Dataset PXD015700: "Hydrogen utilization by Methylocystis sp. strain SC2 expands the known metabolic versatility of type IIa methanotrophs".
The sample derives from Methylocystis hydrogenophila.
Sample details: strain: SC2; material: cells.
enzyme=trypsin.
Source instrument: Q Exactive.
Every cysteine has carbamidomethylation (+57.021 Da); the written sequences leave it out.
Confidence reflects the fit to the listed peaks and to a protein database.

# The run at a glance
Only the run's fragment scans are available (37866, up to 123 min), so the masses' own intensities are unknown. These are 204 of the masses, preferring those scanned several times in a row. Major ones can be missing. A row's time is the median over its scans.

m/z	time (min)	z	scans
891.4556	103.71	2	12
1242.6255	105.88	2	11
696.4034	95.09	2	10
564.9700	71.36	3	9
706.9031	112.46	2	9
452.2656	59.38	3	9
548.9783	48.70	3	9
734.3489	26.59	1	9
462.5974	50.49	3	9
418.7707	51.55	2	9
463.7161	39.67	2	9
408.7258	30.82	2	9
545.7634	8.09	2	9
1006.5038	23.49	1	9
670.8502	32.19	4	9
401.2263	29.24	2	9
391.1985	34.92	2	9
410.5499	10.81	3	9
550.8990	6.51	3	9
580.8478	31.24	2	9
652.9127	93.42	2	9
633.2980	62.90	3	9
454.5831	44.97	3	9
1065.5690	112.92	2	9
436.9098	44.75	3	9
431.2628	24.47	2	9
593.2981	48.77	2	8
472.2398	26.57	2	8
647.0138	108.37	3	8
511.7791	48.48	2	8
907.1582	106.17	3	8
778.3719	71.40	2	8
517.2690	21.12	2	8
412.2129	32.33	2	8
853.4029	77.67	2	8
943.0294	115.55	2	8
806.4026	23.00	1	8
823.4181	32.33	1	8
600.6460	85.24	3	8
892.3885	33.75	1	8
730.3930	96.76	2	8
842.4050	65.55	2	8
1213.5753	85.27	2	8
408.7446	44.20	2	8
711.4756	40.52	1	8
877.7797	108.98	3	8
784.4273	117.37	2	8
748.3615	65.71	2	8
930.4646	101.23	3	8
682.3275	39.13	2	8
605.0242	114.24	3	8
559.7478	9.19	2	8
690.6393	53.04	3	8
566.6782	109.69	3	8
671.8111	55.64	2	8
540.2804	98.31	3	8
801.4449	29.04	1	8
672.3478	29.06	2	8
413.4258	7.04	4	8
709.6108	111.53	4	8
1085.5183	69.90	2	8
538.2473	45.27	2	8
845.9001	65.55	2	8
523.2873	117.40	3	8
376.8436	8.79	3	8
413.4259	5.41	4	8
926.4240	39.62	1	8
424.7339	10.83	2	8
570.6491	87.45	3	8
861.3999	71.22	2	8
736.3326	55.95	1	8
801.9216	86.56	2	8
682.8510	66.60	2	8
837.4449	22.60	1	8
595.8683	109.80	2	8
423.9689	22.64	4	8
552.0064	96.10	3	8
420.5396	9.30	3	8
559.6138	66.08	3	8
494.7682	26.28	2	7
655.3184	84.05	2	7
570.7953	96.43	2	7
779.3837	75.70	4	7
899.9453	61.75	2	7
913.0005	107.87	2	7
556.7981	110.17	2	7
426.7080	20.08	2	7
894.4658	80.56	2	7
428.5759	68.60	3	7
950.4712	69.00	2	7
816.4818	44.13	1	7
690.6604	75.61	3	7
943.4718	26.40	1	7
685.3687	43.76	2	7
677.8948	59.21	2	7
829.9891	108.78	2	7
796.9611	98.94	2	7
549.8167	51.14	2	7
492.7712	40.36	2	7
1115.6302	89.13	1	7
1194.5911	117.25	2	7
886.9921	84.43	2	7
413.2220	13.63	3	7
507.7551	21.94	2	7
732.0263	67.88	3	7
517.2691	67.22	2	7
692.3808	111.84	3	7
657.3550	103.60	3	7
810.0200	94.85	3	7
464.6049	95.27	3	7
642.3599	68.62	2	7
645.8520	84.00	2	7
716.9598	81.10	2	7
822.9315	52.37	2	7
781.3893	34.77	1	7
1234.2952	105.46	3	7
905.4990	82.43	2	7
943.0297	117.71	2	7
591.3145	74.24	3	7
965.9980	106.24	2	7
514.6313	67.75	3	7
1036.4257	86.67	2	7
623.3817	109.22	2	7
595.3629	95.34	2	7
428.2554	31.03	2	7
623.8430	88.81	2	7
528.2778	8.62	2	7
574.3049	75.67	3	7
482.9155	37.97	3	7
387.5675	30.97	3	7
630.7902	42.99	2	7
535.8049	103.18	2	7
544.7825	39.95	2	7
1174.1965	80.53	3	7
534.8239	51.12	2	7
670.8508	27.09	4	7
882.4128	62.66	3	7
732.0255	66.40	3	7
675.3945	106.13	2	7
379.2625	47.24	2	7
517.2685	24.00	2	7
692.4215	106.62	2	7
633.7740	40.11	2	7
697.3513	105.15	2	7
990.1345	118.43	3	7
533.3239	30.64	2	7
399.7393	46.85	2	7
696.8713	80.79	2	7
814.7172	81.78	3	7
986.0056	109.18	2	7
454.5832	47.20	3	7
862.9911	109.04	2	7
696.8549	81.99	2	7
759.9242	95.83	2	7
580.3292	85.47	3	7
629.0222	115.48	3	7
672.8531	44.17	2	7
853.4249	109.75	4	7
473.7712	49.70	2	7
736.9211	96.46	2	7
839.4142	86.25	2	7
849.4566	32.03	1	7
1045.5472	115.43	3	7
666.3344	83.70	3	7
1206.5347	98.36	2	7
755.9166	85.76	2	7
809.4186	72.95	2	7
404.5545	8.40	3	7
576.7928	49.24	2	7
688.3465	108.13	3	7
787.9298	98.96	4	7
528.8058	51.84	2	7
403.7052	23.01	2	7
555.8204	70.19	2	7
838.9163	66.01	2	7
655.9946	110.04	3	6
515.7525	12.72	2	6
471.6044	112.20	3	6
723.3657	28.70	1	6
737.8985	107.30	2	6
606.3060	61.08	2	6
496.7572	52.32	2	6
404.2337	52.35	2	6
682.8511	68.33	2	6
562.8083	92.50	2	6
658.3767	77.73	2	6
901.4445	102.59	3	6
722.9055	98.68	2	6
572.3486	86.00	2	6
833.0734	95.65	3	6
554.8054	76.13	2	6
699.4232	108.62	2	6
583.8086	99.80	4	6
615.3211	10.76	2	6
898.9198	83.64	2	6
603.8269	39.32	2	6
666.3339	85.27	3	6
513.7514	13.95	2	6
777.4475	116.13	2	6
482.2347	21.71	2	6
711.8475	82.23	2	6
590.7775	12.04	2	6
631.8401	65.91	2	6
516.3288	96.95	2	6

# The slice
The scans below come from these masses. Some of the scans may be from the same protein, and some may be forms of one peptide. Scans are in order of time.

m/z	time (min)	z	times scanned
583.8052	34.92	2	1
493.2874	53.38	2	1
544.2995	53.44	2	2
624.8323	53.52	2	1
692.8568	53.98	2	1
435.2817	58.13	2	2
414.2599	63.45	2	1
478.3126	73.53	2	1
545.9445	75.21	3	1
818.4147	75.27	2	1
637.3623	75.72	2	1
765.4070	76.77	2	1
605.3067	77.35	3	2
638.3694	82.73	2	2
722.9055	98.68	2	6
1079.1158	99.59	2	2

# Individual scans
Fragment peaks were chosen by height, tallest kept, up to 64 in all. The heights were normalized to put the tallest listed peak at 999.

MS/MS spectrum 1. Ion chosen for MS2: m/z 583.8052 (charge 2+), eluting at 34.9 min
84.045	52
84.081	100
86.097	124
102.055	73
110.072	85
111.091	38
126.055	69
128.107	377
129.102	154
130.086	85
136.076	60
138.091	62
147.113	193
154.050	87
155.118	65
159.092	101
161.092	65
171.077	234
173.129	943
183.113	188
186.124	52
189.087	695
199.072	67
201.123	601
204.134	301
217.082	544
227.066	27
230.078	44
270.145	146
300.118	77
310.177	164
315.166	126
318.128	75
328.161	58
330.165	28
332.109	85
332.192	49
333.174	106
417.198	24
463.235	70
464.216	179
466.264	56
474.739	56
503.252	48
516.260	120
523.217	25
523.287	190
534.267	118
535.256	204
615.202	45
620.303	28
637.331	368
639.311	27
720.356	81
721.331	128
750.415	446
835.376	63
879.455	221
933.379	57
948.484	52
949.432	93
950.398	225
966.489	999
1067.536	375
Proposed sequence: no peptide assigned

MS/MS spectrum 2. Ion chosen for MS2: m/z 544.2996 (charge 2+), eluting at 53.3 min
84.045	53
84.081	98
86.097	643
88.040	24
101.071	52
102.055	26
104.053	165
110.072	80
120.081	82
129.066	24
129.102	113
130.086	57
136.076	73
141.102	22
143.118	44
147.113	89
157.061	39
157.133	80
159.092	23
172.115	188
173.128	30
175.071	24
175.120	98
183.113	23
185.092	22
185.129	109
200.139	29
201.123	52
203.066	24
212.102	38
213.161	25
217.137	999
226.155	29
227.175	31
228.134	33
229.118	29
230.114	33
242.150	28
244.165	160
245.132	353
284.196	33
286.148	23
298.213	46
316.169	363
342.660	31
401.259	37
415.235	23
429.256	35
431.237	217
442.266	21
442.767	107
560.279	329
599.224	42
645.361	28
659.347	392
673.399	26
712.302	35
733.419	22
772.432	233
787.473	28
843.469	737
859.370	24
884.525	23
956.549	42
Proposed sequence: MIALVEGAQR, probability 99%
From: Potassium-transporting ATPase ATP-binding subunit (kdpB, A0A3G8M6N6, Methylocystis rosea)
Peak labels: y1 at 175.120, y4 at 431.237, y5 at 560.279, y6 at 659.347, y7 at 772.432, y8 at 843.469, y9 at 956.549, b2 at 245.132, b3 at 316.169, b4 at 429.256, y2-NH3 at 286.148, a2 at 217.137, a4 at 401.259, GA internal at 129.066, IA-CO internal at 157.133, IA internal at 185.129, VE-CO internal at 201.123, LV internal at 213.161, VE internal at 229.118, ALV internal at 284.196, IAL internal at 298.213, E-H2O immonium at 84.045, L/I immonium at 86.097, Q immonium at 101.071, E immonium at 102.055, M immonium at 104.053

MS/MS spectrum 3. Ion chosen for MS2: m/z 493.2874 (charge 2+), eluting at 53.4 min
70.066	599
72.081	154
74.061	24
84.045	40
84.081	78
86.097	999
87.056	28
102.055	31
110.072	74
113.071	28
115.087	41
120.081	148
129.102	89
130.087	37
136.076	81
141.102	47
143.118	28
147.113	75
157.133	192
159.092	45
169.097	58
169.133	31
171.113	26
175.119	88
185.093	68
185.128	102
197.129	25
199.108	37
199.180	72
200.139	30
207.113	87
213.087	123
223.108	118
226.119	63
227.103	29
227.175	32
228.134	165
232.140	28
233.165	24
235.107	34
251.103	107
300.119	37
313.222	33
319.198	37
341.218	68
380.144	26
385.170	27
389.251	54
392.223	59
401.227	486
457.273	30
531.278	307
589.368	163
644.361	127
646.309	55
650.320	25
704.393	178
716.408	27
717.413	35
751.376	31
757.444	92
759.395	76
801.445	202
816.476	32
Proposed sequence: LAPDSLITR, probability 98%
From: Transposase (F7D13_11965, A0ABX6EJ10, Methylocystis rosea)
Peak labels: y1 at 175.119, y3 at 389.251, y5 at 589.368, y6 at 704.393, y7 at 801.445, y7++ at 401.227, b2 at 185.128, y7-H2O++ at 392.223, a2 at 157.133, AP-CO internal at 141.102, AP internal at 169.097, PD-CO internal at 185.093, LI-CO internal at 199.180, PD internal at 213.087, LI internal at 227.175, PDS internal at 300.119, P immonium at 70.066, T immonium at 74.061, L/I immonium at 86.097

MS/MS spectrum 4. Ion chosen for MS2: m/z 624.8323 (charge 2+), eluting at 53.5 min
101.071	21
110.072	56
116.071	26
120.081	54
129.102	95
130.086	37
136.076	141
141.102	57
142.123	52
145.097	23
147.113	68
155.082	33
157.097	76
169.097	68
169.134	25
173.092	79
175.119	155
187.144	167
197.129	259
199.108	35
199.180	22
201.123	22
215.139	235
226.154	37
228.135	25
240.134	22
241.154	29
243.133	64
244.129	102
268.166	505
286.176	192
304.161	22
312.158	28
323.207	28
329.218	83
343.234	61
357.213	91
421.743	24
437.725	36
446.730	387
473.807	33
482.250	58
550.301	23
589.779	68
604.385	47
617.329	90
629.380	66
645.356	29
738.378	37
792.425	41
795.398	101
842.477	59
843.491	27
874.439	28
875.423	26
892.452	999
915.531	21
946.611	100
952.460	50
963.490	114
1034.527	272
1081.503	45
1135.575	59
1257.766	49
Proposed sequence: ITAAPGSTFIDR, probability 99%
From: Potassium-transporting ATPase ATP-binding subunit (kdpB, A0A3G8M6N6, Methylocystis rosea)
Peak labels: y1 at 175.119, y4 at 550.301, y6 at 738.378, y7 at 795.398, y8 at 892.452, y8++ at 446.730, y9 at 963.490, y9++ at 482.250, y10 at 1034.527, y11 at 1135.575, b2 at 215.139, b3 at 286.176, b4 at 357.213, y8-H2O at 874.439, y8-NH3 at 875.423, y8-H2O++ at 437.725, b2-H2O at 197.129, b3-H2O at 268.166, a2 at 187.144, a4 at 329.218, AP-CO internal at 141.102, TA-CO internal at 145.097, PG internal at 155.082, AP internal at 169.097, TA internal at 173.092, AAP internal at 240.134, TAA internal at 244.129, F immonium at 120.081

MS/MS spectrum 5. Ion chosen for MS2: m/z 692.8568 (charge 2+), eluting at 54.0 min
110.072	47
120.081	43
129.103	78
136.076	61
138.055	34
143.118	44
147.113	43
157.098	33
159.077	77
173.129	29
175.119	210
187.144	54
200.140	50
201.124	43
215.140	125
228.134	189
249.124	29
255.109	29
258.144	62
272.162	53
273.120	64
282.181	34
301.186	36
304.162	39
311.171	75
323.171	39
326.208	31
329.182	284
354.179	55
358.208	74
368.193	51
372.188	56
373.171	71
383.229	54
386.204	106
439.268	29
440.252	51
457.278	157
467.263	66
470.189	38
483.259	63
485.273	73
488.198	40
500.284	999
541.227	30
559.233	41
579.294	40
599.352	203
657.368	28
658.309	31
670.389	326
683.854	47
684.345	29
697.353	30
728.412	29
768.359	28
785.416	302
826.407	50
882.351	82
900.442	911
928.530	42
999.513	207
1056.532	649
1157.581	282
Proposed sequence: unidentified

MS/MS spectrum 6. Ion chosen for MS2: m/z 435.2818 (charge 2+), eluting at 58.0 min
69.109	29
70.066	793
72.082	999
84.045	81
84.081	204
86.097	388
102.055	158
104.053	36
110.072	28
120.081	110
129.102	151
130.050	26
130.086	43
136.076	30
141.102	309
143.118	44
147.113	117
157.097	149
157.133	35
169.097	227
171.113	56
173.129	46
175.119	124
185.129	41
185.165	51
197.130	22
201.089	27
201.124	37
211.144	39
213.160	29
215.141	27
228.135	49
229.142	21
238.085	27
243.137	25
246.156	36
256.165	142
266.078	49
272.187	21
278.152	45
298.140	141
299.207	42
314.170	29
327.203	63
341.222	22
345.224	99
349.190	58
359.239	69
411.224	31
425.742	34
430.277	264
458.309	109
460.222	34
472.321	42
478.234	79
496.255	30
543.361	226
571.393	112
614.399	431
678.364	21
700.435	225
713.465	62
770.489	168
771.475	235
Proposed sequence: VGVAIALAR, probability 99%
From: ABC transporter ATP-binding protein (F7D13_08475, A0ABX6EHF4, Methylocystis rosea)
Peak labels: y1 at 175.119, y2 at 246.156, y3 at 359.239, y4 at 430.277, y5 at 543.361, y5++ at 272.187, y6 at 614.399, y7 at 713.465, y8 at 770.489, b2 at 157.097, b3 at 256.165, b4 at 327.203, a2 at 129.102, a4 at 299.207, VA-CO internal at 143.118, AI-CO internal at 157.133, VA internal at 171.113, AI internal at 185.129, GVA internal at 228.135, V immonium at 72.082, L/I immonium at 86.097

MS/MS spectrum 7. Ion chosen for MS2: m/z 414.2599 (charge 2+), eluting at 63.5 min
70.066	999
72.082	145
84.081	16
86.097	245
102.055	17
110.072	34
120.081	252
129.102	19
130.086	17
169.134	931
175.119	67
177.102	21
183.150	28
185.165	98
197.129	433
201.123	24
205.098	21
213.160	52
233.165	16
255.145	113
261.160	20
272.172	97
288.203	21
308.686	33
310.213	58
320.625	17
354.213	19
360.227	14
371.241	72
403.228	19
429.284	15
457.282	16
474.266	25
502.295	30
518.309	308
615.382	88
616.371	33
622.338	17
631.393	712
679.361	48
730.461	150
Proposed sequence: no reliable match

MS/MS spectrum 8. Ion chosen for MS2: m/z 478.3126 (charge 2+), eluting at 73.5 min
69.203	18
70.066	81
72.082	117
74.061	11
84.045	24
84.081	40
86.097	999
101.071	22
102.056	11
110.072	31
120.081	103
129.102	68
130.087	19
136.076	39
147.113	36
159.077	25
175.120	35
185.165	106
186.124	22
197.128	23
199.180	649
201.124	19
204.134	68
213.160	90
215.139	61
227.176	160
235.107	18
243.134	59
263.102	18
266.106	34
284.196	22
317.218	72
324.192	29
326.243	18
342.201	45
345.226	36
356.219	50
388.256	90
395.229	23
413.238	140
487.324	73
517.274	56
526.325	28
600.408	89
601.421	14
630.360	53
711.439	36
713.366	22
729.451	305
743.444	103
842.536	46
Proposed sequence: LIEIVAIGK, probability 99%
From: Potassium-transporting ATPase ATP-binding subunit (kdpB, A0A3G8M6N6, Methylocystis rosea)
Peak labels: y1 at 147.113, y2 at 204.134, y3 at 317.218, y4 at 388.256, y5 at 487.324, y6 at 600.408, y7 at 729.451, y8 at 842.536, b2 at 227.176, b3 at 356.219, y1-H2O at 129.102, y1-NH3 at 130.087, y2-H2O at 186.124, y7-H2O at 711.439, a2 at 199.180, IV-CO internal at 185.165, IV internal at 213.160, IE-CO internal at 215.139, IE internal at 243.134, IVA internal at 284.196, EIV-H2O internal at 324.192, EIV internal at 342.201, EIVA internal at 413.238, V immonium at 72.082, E-H2O immonium at 84.045, K-NH3 immonium at 84.081, L/I immonium at 86.097, E immonium at 102.056

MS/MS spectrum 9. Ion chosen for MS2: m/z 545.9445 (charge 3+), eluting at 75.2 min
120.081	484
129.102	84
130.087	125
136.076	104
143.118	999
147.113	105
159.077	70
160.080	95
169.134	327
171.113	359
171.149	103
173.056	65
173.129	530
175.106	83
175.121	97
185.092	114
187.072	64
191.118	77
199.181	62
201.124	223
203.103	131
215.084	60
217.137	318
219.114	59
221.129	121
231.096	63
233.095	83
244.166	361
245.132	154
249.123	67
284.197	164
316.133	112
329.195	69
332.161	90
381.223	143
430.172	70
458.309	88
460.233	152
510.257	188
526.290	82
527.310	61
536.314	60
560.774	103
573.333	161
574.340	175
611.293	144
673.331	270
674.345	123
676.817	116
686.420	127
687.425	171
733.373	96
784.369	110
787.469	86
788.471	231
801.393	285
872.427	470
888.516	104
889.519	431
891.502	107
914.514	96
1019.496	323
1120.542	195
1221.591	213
Proposed sequence: GLLMTTFAQYEHPK, probability 99%
From: Outer membrane protein assembly factor BamD (bamD, A0A3G8M7Z3, Methylocystis rosea)
Peak labels: y1 at 147.113, y2 at 244.166, y3 at 381.223, y3++ at 191.118, y5 at 673.331, y6 at 801.393, y7 at 872.427, y8 at 1019.496, y9 at 1120.542, y9++ at 560.774, y10 at 1221.591, y10++ at 611.293, y11++ at 676.817, b2 at 171.113, b3 at 284.197, y1-H2O at 129.102, y1-NH3 at 130.087, y6-NH3 at 784.369, a2 at 143.118, TT-H2O internal at 185.092, TT internal at 203.103, MT-H2O internal at 215.084, LM-CO internal at 217.137, FA internal at 219.114, TF-CO internal at 221.129, MT internal at 233.095, LM internal at 245.132, TF internal at 249.123, YEH internal at 430.172, F immonium at 120.081, Y immonium at 136.076

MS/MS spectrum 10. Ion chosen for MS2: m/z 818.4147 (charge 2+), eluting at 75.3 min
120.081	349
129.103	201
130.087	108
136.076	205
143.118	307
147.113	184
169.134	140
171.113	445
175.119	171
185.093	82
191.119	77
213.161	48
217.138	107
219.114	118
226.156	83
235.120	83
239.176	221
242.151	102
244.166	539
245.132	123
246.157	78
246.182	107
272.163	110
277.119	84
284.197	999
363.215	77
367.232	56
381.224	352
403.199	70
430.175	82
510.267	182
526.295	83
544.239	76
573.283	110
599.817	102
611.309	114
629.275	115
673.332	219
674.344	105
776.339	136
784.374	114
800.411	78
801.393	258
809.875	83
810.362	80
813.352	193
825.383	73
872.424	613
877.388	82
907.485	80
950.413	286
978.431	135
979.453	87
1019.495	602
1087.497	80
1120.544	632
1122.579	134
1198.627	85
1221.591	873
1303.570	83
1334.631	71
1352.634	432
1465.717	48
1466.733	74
The same neutral mass as scan 9, in a different charge state and at about the same time. Recurring here: scan 9's y2, y3, y5, y6, y7, y8, y9 and y10.
Proposed sequence: GLLMTTFAQYEHPK, probability 99%
From: Outer membrane protein assembly factor BamD (bamD, A0A3G8M7Z3, Methylocystis rosea)
Peak labels: y1 at 147.113, y2 at 244.166, y3 at 381.224, y4 at 510.267, y5 at 673.332, y6 at 801.393, y7 at 872.424, y8 at 1019.495, y9 at 1120.544, y10 at 1221.591, y11 at 1352.634, y12 at 1465.717, b2 at 171.113, b3 at 284.197, y1-H2O at 129.103, y1-NH3 at 130.087, y2-H2O at 226.156, y3-H2O at 363.215, y11-H2O at 1334.631, a2 at 143.118, FA-CO internal at 191.119, LM-CO internal at 217.138, FA internal at 219.114, HP internal at 235.120, LM internal at 245.132, YEH internal at 430.175, F immonium at 120.081, Y immonium at 136.076, y12 13C at 1466.733

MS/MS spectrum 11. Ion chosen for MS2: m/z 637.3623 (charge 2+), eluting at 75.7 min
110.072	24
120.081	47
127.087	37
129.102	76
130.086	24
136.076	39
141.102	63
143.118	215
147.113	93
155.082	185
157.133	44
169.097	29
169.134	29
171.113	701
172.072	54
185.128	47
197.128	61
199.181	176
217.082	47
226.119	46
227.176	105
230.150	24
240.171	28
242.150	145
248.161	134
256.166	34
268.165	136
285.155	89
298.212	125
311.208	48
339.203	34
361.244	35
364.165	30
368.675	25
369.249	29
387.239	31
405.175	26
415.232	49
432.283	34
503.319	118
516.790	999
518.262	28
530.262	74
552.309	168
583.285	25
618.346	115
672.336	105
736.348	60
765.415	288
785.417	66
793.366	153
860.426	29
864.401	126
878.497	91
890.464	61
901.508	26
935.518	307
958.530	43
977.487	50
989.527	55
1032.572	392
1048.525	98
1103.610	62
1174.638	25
Proposed sequence: VAAPGLFDAAITK, probability 99%
From: Potassium-transporting ATPase ATP-binding subunit (kdpB, A0A3G8M6N6, Methylocystis rosea)
Peak labels: y1 at 147.113, y2 at 248.161, y3 at 361.244, y4 at 432.283, y5 at 503.319, y6 at 618.346, y7 at 765.415, y8 at 878.497, y9 at 935.518, y10 at 1032.572, y10++ at 516.790, y11 at 1103.610, y11++ at 552.309, y12 at 1174.638, b2 at 171.113, b3 at 242.150, b4 at 339.203, y1-H2O at 129.102, y1-NH3 at 130.086, y2-H2O at 230.150, a2 at 143.118, a4 at 311.208, PG-CO internal at 127.087, AP-CO internal at 141.102, PG internal at 155.082, AI-CO internal at 157.133, AP internal at 169.097, AI internal at 185.128, APG internal at 226.119, AAI internal at 256.166, PGL internal at 268.165, FDAA internal at 405.175, PGLF internal at 415.232, PGLFD internal at 530.262, F immonium at 120.081
Likely co-fragmented peptide: LIALAGPFQCGK/2 at m/z 637.85, with b2 at 227.176, b3 at 298.212, y3 at 364.165, y6 at 736.348, y7 at 793.366, y8 at 864.401, y9 at 977.487, y10 at 1048.525

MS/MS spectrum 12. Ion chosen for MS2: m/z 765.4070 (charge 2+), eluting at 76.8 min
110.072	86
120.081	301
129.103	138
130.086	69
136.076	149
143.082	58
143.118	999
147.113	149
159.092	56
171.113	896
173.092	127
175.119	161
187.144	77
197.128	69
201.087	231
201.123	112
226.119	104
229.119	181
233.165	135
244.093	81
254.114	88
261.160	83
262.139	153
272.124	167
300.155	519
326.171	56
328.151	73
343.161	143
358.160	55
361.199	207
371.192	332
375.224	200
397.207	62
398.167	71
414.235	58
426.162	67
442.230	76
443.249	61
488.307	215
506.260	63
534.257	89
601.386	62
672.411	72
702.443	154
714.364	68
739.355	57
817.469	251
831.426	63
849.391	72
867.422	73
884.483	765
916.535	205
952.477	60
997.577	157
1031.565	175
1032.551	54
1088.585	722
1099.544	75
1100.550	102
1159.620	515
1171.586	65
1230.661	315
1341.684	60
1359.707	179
Proposed sequence: AVEAAGDVDTLLLDK, probability 99%
From: Potassium-transporting ATPase ATP-binding subunit (kdpB, A0A3G8M6N6, Methylocystis rosea)
Peak labels: y1 at 147.113, y2 at 262.139, y3 at 375.224, y4 at 488.307, y5 at 601.386, y6 at 702.443, y7 at 817.469, y8 at 916.535, y9 at 1031.565, y10 at 1088.585, y11 at 1159.620, y12 at 1230.661, y13 at 1359.707, b2 at 171.113, b3 at 300.155, b4 at 371.192, b5 at 442.230, y1-H2O at 129.103, y1-NH3 at 130.086, y13-H2O at 1341.684, a2 at 143.118, a5 at 414.235, AA internal at 143.082, EA-CO internal at 173.092, EA internal at 201.087, VE-CO internal at 201.123, VE internal at 229.119, AGD internal at 244.093, EAA-H2O internal at 254.114, EAA internal at 272.124, AGDV internal at 343.161, DTLL internal at 443.249

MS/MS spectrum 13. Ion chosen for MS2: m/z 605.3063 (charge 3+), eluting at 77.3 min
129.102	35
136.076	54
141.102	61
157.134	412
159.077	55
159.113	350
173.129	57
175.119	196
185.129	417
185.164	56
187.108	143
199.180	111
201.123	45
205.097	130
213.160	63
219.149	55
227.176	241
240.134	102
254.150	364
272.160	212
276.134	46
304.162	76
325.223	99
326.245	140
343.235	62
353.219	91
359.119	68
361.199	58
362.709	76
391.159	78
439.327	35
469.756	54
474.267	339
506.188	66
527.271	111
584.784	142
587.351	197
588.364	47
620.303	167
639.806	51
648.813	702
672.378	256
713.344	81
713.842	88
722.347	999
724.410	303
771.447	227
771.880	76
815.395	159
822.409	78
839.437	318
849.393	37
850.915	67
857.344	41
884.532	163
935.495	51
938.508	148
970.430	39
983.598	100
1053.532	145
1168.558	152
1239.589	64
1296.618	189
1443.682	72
Proposed sequence: LASVFGADDVDHLGLER, probability 99%
From: a variant or close relative of ABC transporter ATP-binding protein (F7D13_08475, A0ABX6EHF4, Methylocystis rosea)
Peak labels: y1 at 175.119, y2 at 304.162, y4 at 474.267, y5 at 587.351, y6 at 724.410, y6++ at 362.709, y7 at 839.437, y8 at 938.508, y8++ at 469.756, y9 at 1053.532, y9++ at 527.271, y10 at 1168.558, y10++ at 584.784, y11 at 1239.589, y11++ at 620.303, y12 at 1296.618, y12++ at 648.813, y13 at 1443.682, y13++ at 722.347, y14++ at 771.880, y15++ at 815.395, y16++ at 850.915, b2 at 185.129, b3 at 272.160, y7-NH3 at 822.409, y12-H2O++ at 639.806, y13-H2O++ at 713.344, b3-H2O at 254.150, b4-H2O at 353.219, a2 at 157.134, AS internal at 159.077, SV-CO internal at 159.113, SV internal at 187.108, FG internal at 205.097, FGA internal at 276.134, GADD internal at 359.119, FGAD internal at 391.159, y13-H2O++ 13C at 713.842

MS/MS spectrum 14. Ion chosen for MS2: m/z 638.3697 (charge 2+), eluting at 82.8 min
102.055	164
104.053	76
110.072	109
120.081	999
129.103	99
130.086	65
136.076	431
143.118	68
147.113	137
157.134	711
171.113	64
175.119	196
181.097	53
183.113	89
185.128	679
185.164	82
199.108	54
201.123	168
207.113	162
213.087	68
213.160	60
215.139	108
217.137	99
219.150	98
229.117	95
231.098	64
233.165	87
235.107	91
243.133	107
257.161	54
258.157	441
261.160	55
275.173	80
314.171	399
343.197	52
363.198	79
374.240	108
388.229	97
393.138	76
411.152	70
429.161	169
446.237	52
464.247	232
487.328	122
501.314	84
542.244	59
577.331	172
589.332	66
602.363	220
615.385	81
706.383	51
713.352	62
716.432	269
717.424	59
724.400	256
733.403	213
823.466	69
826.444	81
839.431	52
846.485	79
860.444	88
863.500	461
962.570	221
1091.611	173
Proposed sequence: ALEVFTQLVQK, probability 99%
From: Outer membrane protein assembly factor BamD (bamD, A0A3G8M7Z3, Methylocystis rosea)
Peak labels: y1 at 147.113, y2 at 275.173, y3 at 374.240, y4 at 487.328, y5 at 615.385, y6 at 716.432, y7 at 863.500, y8 at 962.570, y9 at 1091.611, b2 at 185.128, b3 at 314.171, y1-H2O at 129.103, y1-NH3 at 130.086, y2-H2O at 257.161, a2 at 157.134, LV-CO internal at 185.164, EV-CO internal at 201.123, LV internal at 213.160, LE-CO internal at 215.139, EV internal at 229.117, LE internal at 243.133, TQL internal at 343.197, E immonium at 102.055, F immonium at 120.081

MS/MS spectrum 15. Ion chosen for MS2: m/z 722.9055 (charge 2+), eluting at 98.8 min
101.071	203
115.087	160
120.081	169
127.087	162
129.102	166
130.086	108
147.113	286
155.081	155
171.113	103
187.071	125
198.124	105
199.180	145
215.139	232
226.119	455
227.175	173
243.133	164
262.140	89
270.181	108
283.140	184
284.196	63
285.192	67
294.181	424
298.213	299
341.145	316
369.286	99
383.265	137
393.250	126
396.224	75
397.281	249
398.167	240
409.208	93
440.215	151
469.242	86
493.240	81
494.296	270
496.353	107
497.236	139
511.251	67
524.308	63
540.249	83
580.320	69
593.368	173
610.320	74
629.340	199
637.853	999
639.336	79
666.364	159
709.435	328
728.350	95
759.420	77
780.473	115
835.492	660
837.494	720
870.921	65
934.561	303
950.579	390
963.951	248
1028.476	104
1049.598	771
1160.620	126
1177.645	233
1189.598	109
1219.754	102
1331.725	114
Proposed sequence: IGPQDVLEISVFK, probability 99%
From: Polysaccharide export protein (LMG27198_01400, A0A9W6LQ41, Methylocystis echinoides)
Peak labels: y1 at 147.113, y2 at 294.181, y3 at 393.250, y5 at 593.368, y7 at 835.492, y8 at 934.561, y9 at 1049.598, y10 at 1177.645, y11++ at 637.853, y12 at 1331.725, y12++ at 666.364, b2 at 171.113, b4 at 396.224, b5 at 511.251, b6 at 610.320, y1-H2O at 129.102, y1-NH3 at 130.086, y10-NH3 at 1160.620, y10-H2O++ at 580.320, y11-NH3++ at 629.340, b5-H2O at 493.240, GP-CO internal at 127.087, GP internal at 155.081, PQ-CO internal at 198.124, LE-CO internal at 215.139, PQ internal at 226.119, LE internal at 243.133, GPQ internal at 283.140, PQD internal at 341.145, GPQD internal at 398.167, PQDV internal at 440.215, Q immonium at 101.071, F immonium at 120.081

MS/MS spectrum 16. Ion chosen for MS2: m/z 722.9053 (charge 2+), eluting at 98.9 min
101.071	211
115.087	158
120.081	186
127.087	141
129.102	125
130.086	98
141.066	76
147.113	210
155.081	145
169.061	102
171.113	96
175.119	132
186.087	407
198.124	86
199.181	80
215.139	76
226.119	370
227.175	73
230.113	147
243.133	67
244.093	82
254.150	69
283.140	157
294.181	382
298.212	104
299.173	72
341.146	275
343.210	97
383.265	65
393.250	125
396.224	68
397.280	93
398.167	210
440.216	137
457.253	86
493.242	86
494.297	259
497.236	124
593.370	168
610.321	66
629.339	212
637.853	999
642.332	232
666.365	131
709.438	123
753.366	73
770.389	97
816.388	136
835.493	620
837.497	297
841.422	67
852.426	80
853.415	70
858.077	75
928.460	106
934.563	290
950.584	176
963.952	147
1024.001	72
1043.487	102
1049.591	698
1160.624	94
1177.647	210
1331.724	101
Same precursor as scan 15 and at about the same time. The peaks in common include scan 15's y5, y7, y8, y9, y10, y11++, y12 and y12++.
Proposed sequence: IGPQDVLEISVFK, probability 99%
From: Polysaccharide export protein (LMG27198_01400, A0A9W6LQ41, Methylocystis echinoides)
Peak labels: y1 at 147.113, y2 at 294.181, y3 at 393.250, y5 at 593.370, y7 at 835.493, y8 at 934.563, y9 at 1049.591, y10 at 1177.647, y11++ at 637.853, y12 at 1331.724, y12++ at 666.365, b2 at 171.113, b4 at 396.224, b6 at 610.321, y1-H2O at 129.102, y1-NH3 at 130.086, y10-NH3 at 1160.624, y11-NH3++ at 629.339, b5-H2O at 493.242, GP-CO internal at 127.087, GP internal at 155.081, PQ-CO internal at 198.124, LE-CO internal at 215.139, PQ internal at 226.119, LE internal at 243.133, QD internal at 244.093, GPQ internal at 283.140, PQD internal at 341.146, GPQD internal at 398.167, PQDV internal at 440.216, Q immonium at 101.071, F immonium at 120.081

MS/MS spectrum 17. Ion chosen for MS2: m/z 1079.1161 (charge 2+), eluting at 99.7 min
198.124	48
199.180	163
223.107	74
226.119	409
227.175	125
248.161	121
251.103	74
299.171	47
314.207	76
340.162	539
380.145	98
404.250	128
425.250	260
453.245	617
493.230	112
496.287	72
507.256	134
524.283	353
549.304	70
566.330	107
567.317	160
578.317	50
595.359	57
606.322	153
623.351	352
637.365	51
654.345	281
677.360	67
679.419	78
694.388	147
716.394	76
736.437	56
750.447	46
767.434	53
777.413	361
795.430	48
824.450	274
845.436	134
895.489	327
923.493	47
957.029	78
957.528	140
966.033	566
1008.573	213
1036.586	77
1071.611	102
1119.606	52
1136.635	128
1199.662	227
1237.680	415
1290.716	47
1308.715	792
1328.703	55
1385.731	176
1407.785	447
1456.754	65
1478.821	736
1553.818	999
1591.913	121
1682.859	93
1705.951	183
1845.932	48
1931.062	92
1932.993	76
Proposed sequence: not identified
Several fragments fit a peptide of similar m/z: LLSYEPAGEGALVEAEILER/2 at m/z 1080.06, with b2 at 227.175, b3 at 314.207, y9 at 1071.611, y11 at 1199.662, y12 at 1328.703, y13 at 1385.731, y15 at 1553.818, y16 at 1682.859, y17 at 1845.932

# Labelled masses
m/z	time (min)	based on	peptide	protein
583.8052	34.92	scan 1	unknown	-
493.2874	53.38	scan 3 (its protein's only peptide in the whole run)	LAPDSLITR	Transposase (A0ABX6EJ10) (rests on one peptide)
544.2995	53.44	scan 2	MIALVEGAQR	kdpB
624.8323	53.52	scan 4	ITAAPGSTFIDR	kdpB
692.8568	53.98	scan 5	unknown	-
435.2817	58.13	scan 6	VGVAIALAR	ABC transporter ATP-binding protein (A0ABX6EHF4)
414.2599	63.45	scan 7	unknown	-
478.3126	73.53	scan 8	LIEIVAIGK	kdpB
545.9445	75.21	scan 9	GLLMTTFAQYEHPK	bamD
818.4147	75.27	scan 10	GLLMTTFAQYEHPK	bamD
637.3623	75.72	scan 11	VAAPGLFDAAITK	kdpB
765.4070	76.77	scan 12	AVEAAGDVDTLLLDK	kdpB
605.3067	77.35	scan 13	LASVFGADDVDHLGLER	a variant or close relative of ABC transporter ATP-binding protein (A0ABX6EHF4)
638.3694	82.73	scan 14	ALEVFTQLVQK	bamD
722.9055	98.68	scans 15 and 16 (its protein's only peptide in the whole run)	IGPQDVLEISVFK	Polysaccharide export protein (A0A9W6LQ41) (rests on one peptide)
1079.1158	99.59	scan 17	unknown	-

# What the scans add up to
- Scans 2, 4, 8, 11 and 12: 5 peptides of Potassium-transporting ATPase ATP-binding subunit (kdpB, A0A3G8M6N6, Methylocystis rosea). These scans cover residues 5-17, 196-217, 299-313 and 558-566 of its 682 residues.
- Scans 6 and 13: 2 peptides of ABC transporter ATP-binding protein (F7D13_08475, A0ABX6EHF4, Methylocystis rosea) or of its close relatives.
- Scans 9, 10 and 14: 2 peptides of Outer membrane protein assembly factor BamD (bamD, A0A3G8M7Z3, Methylocystis rosea). These scans cover residues 95-108 and 157-167 of its 299 residues.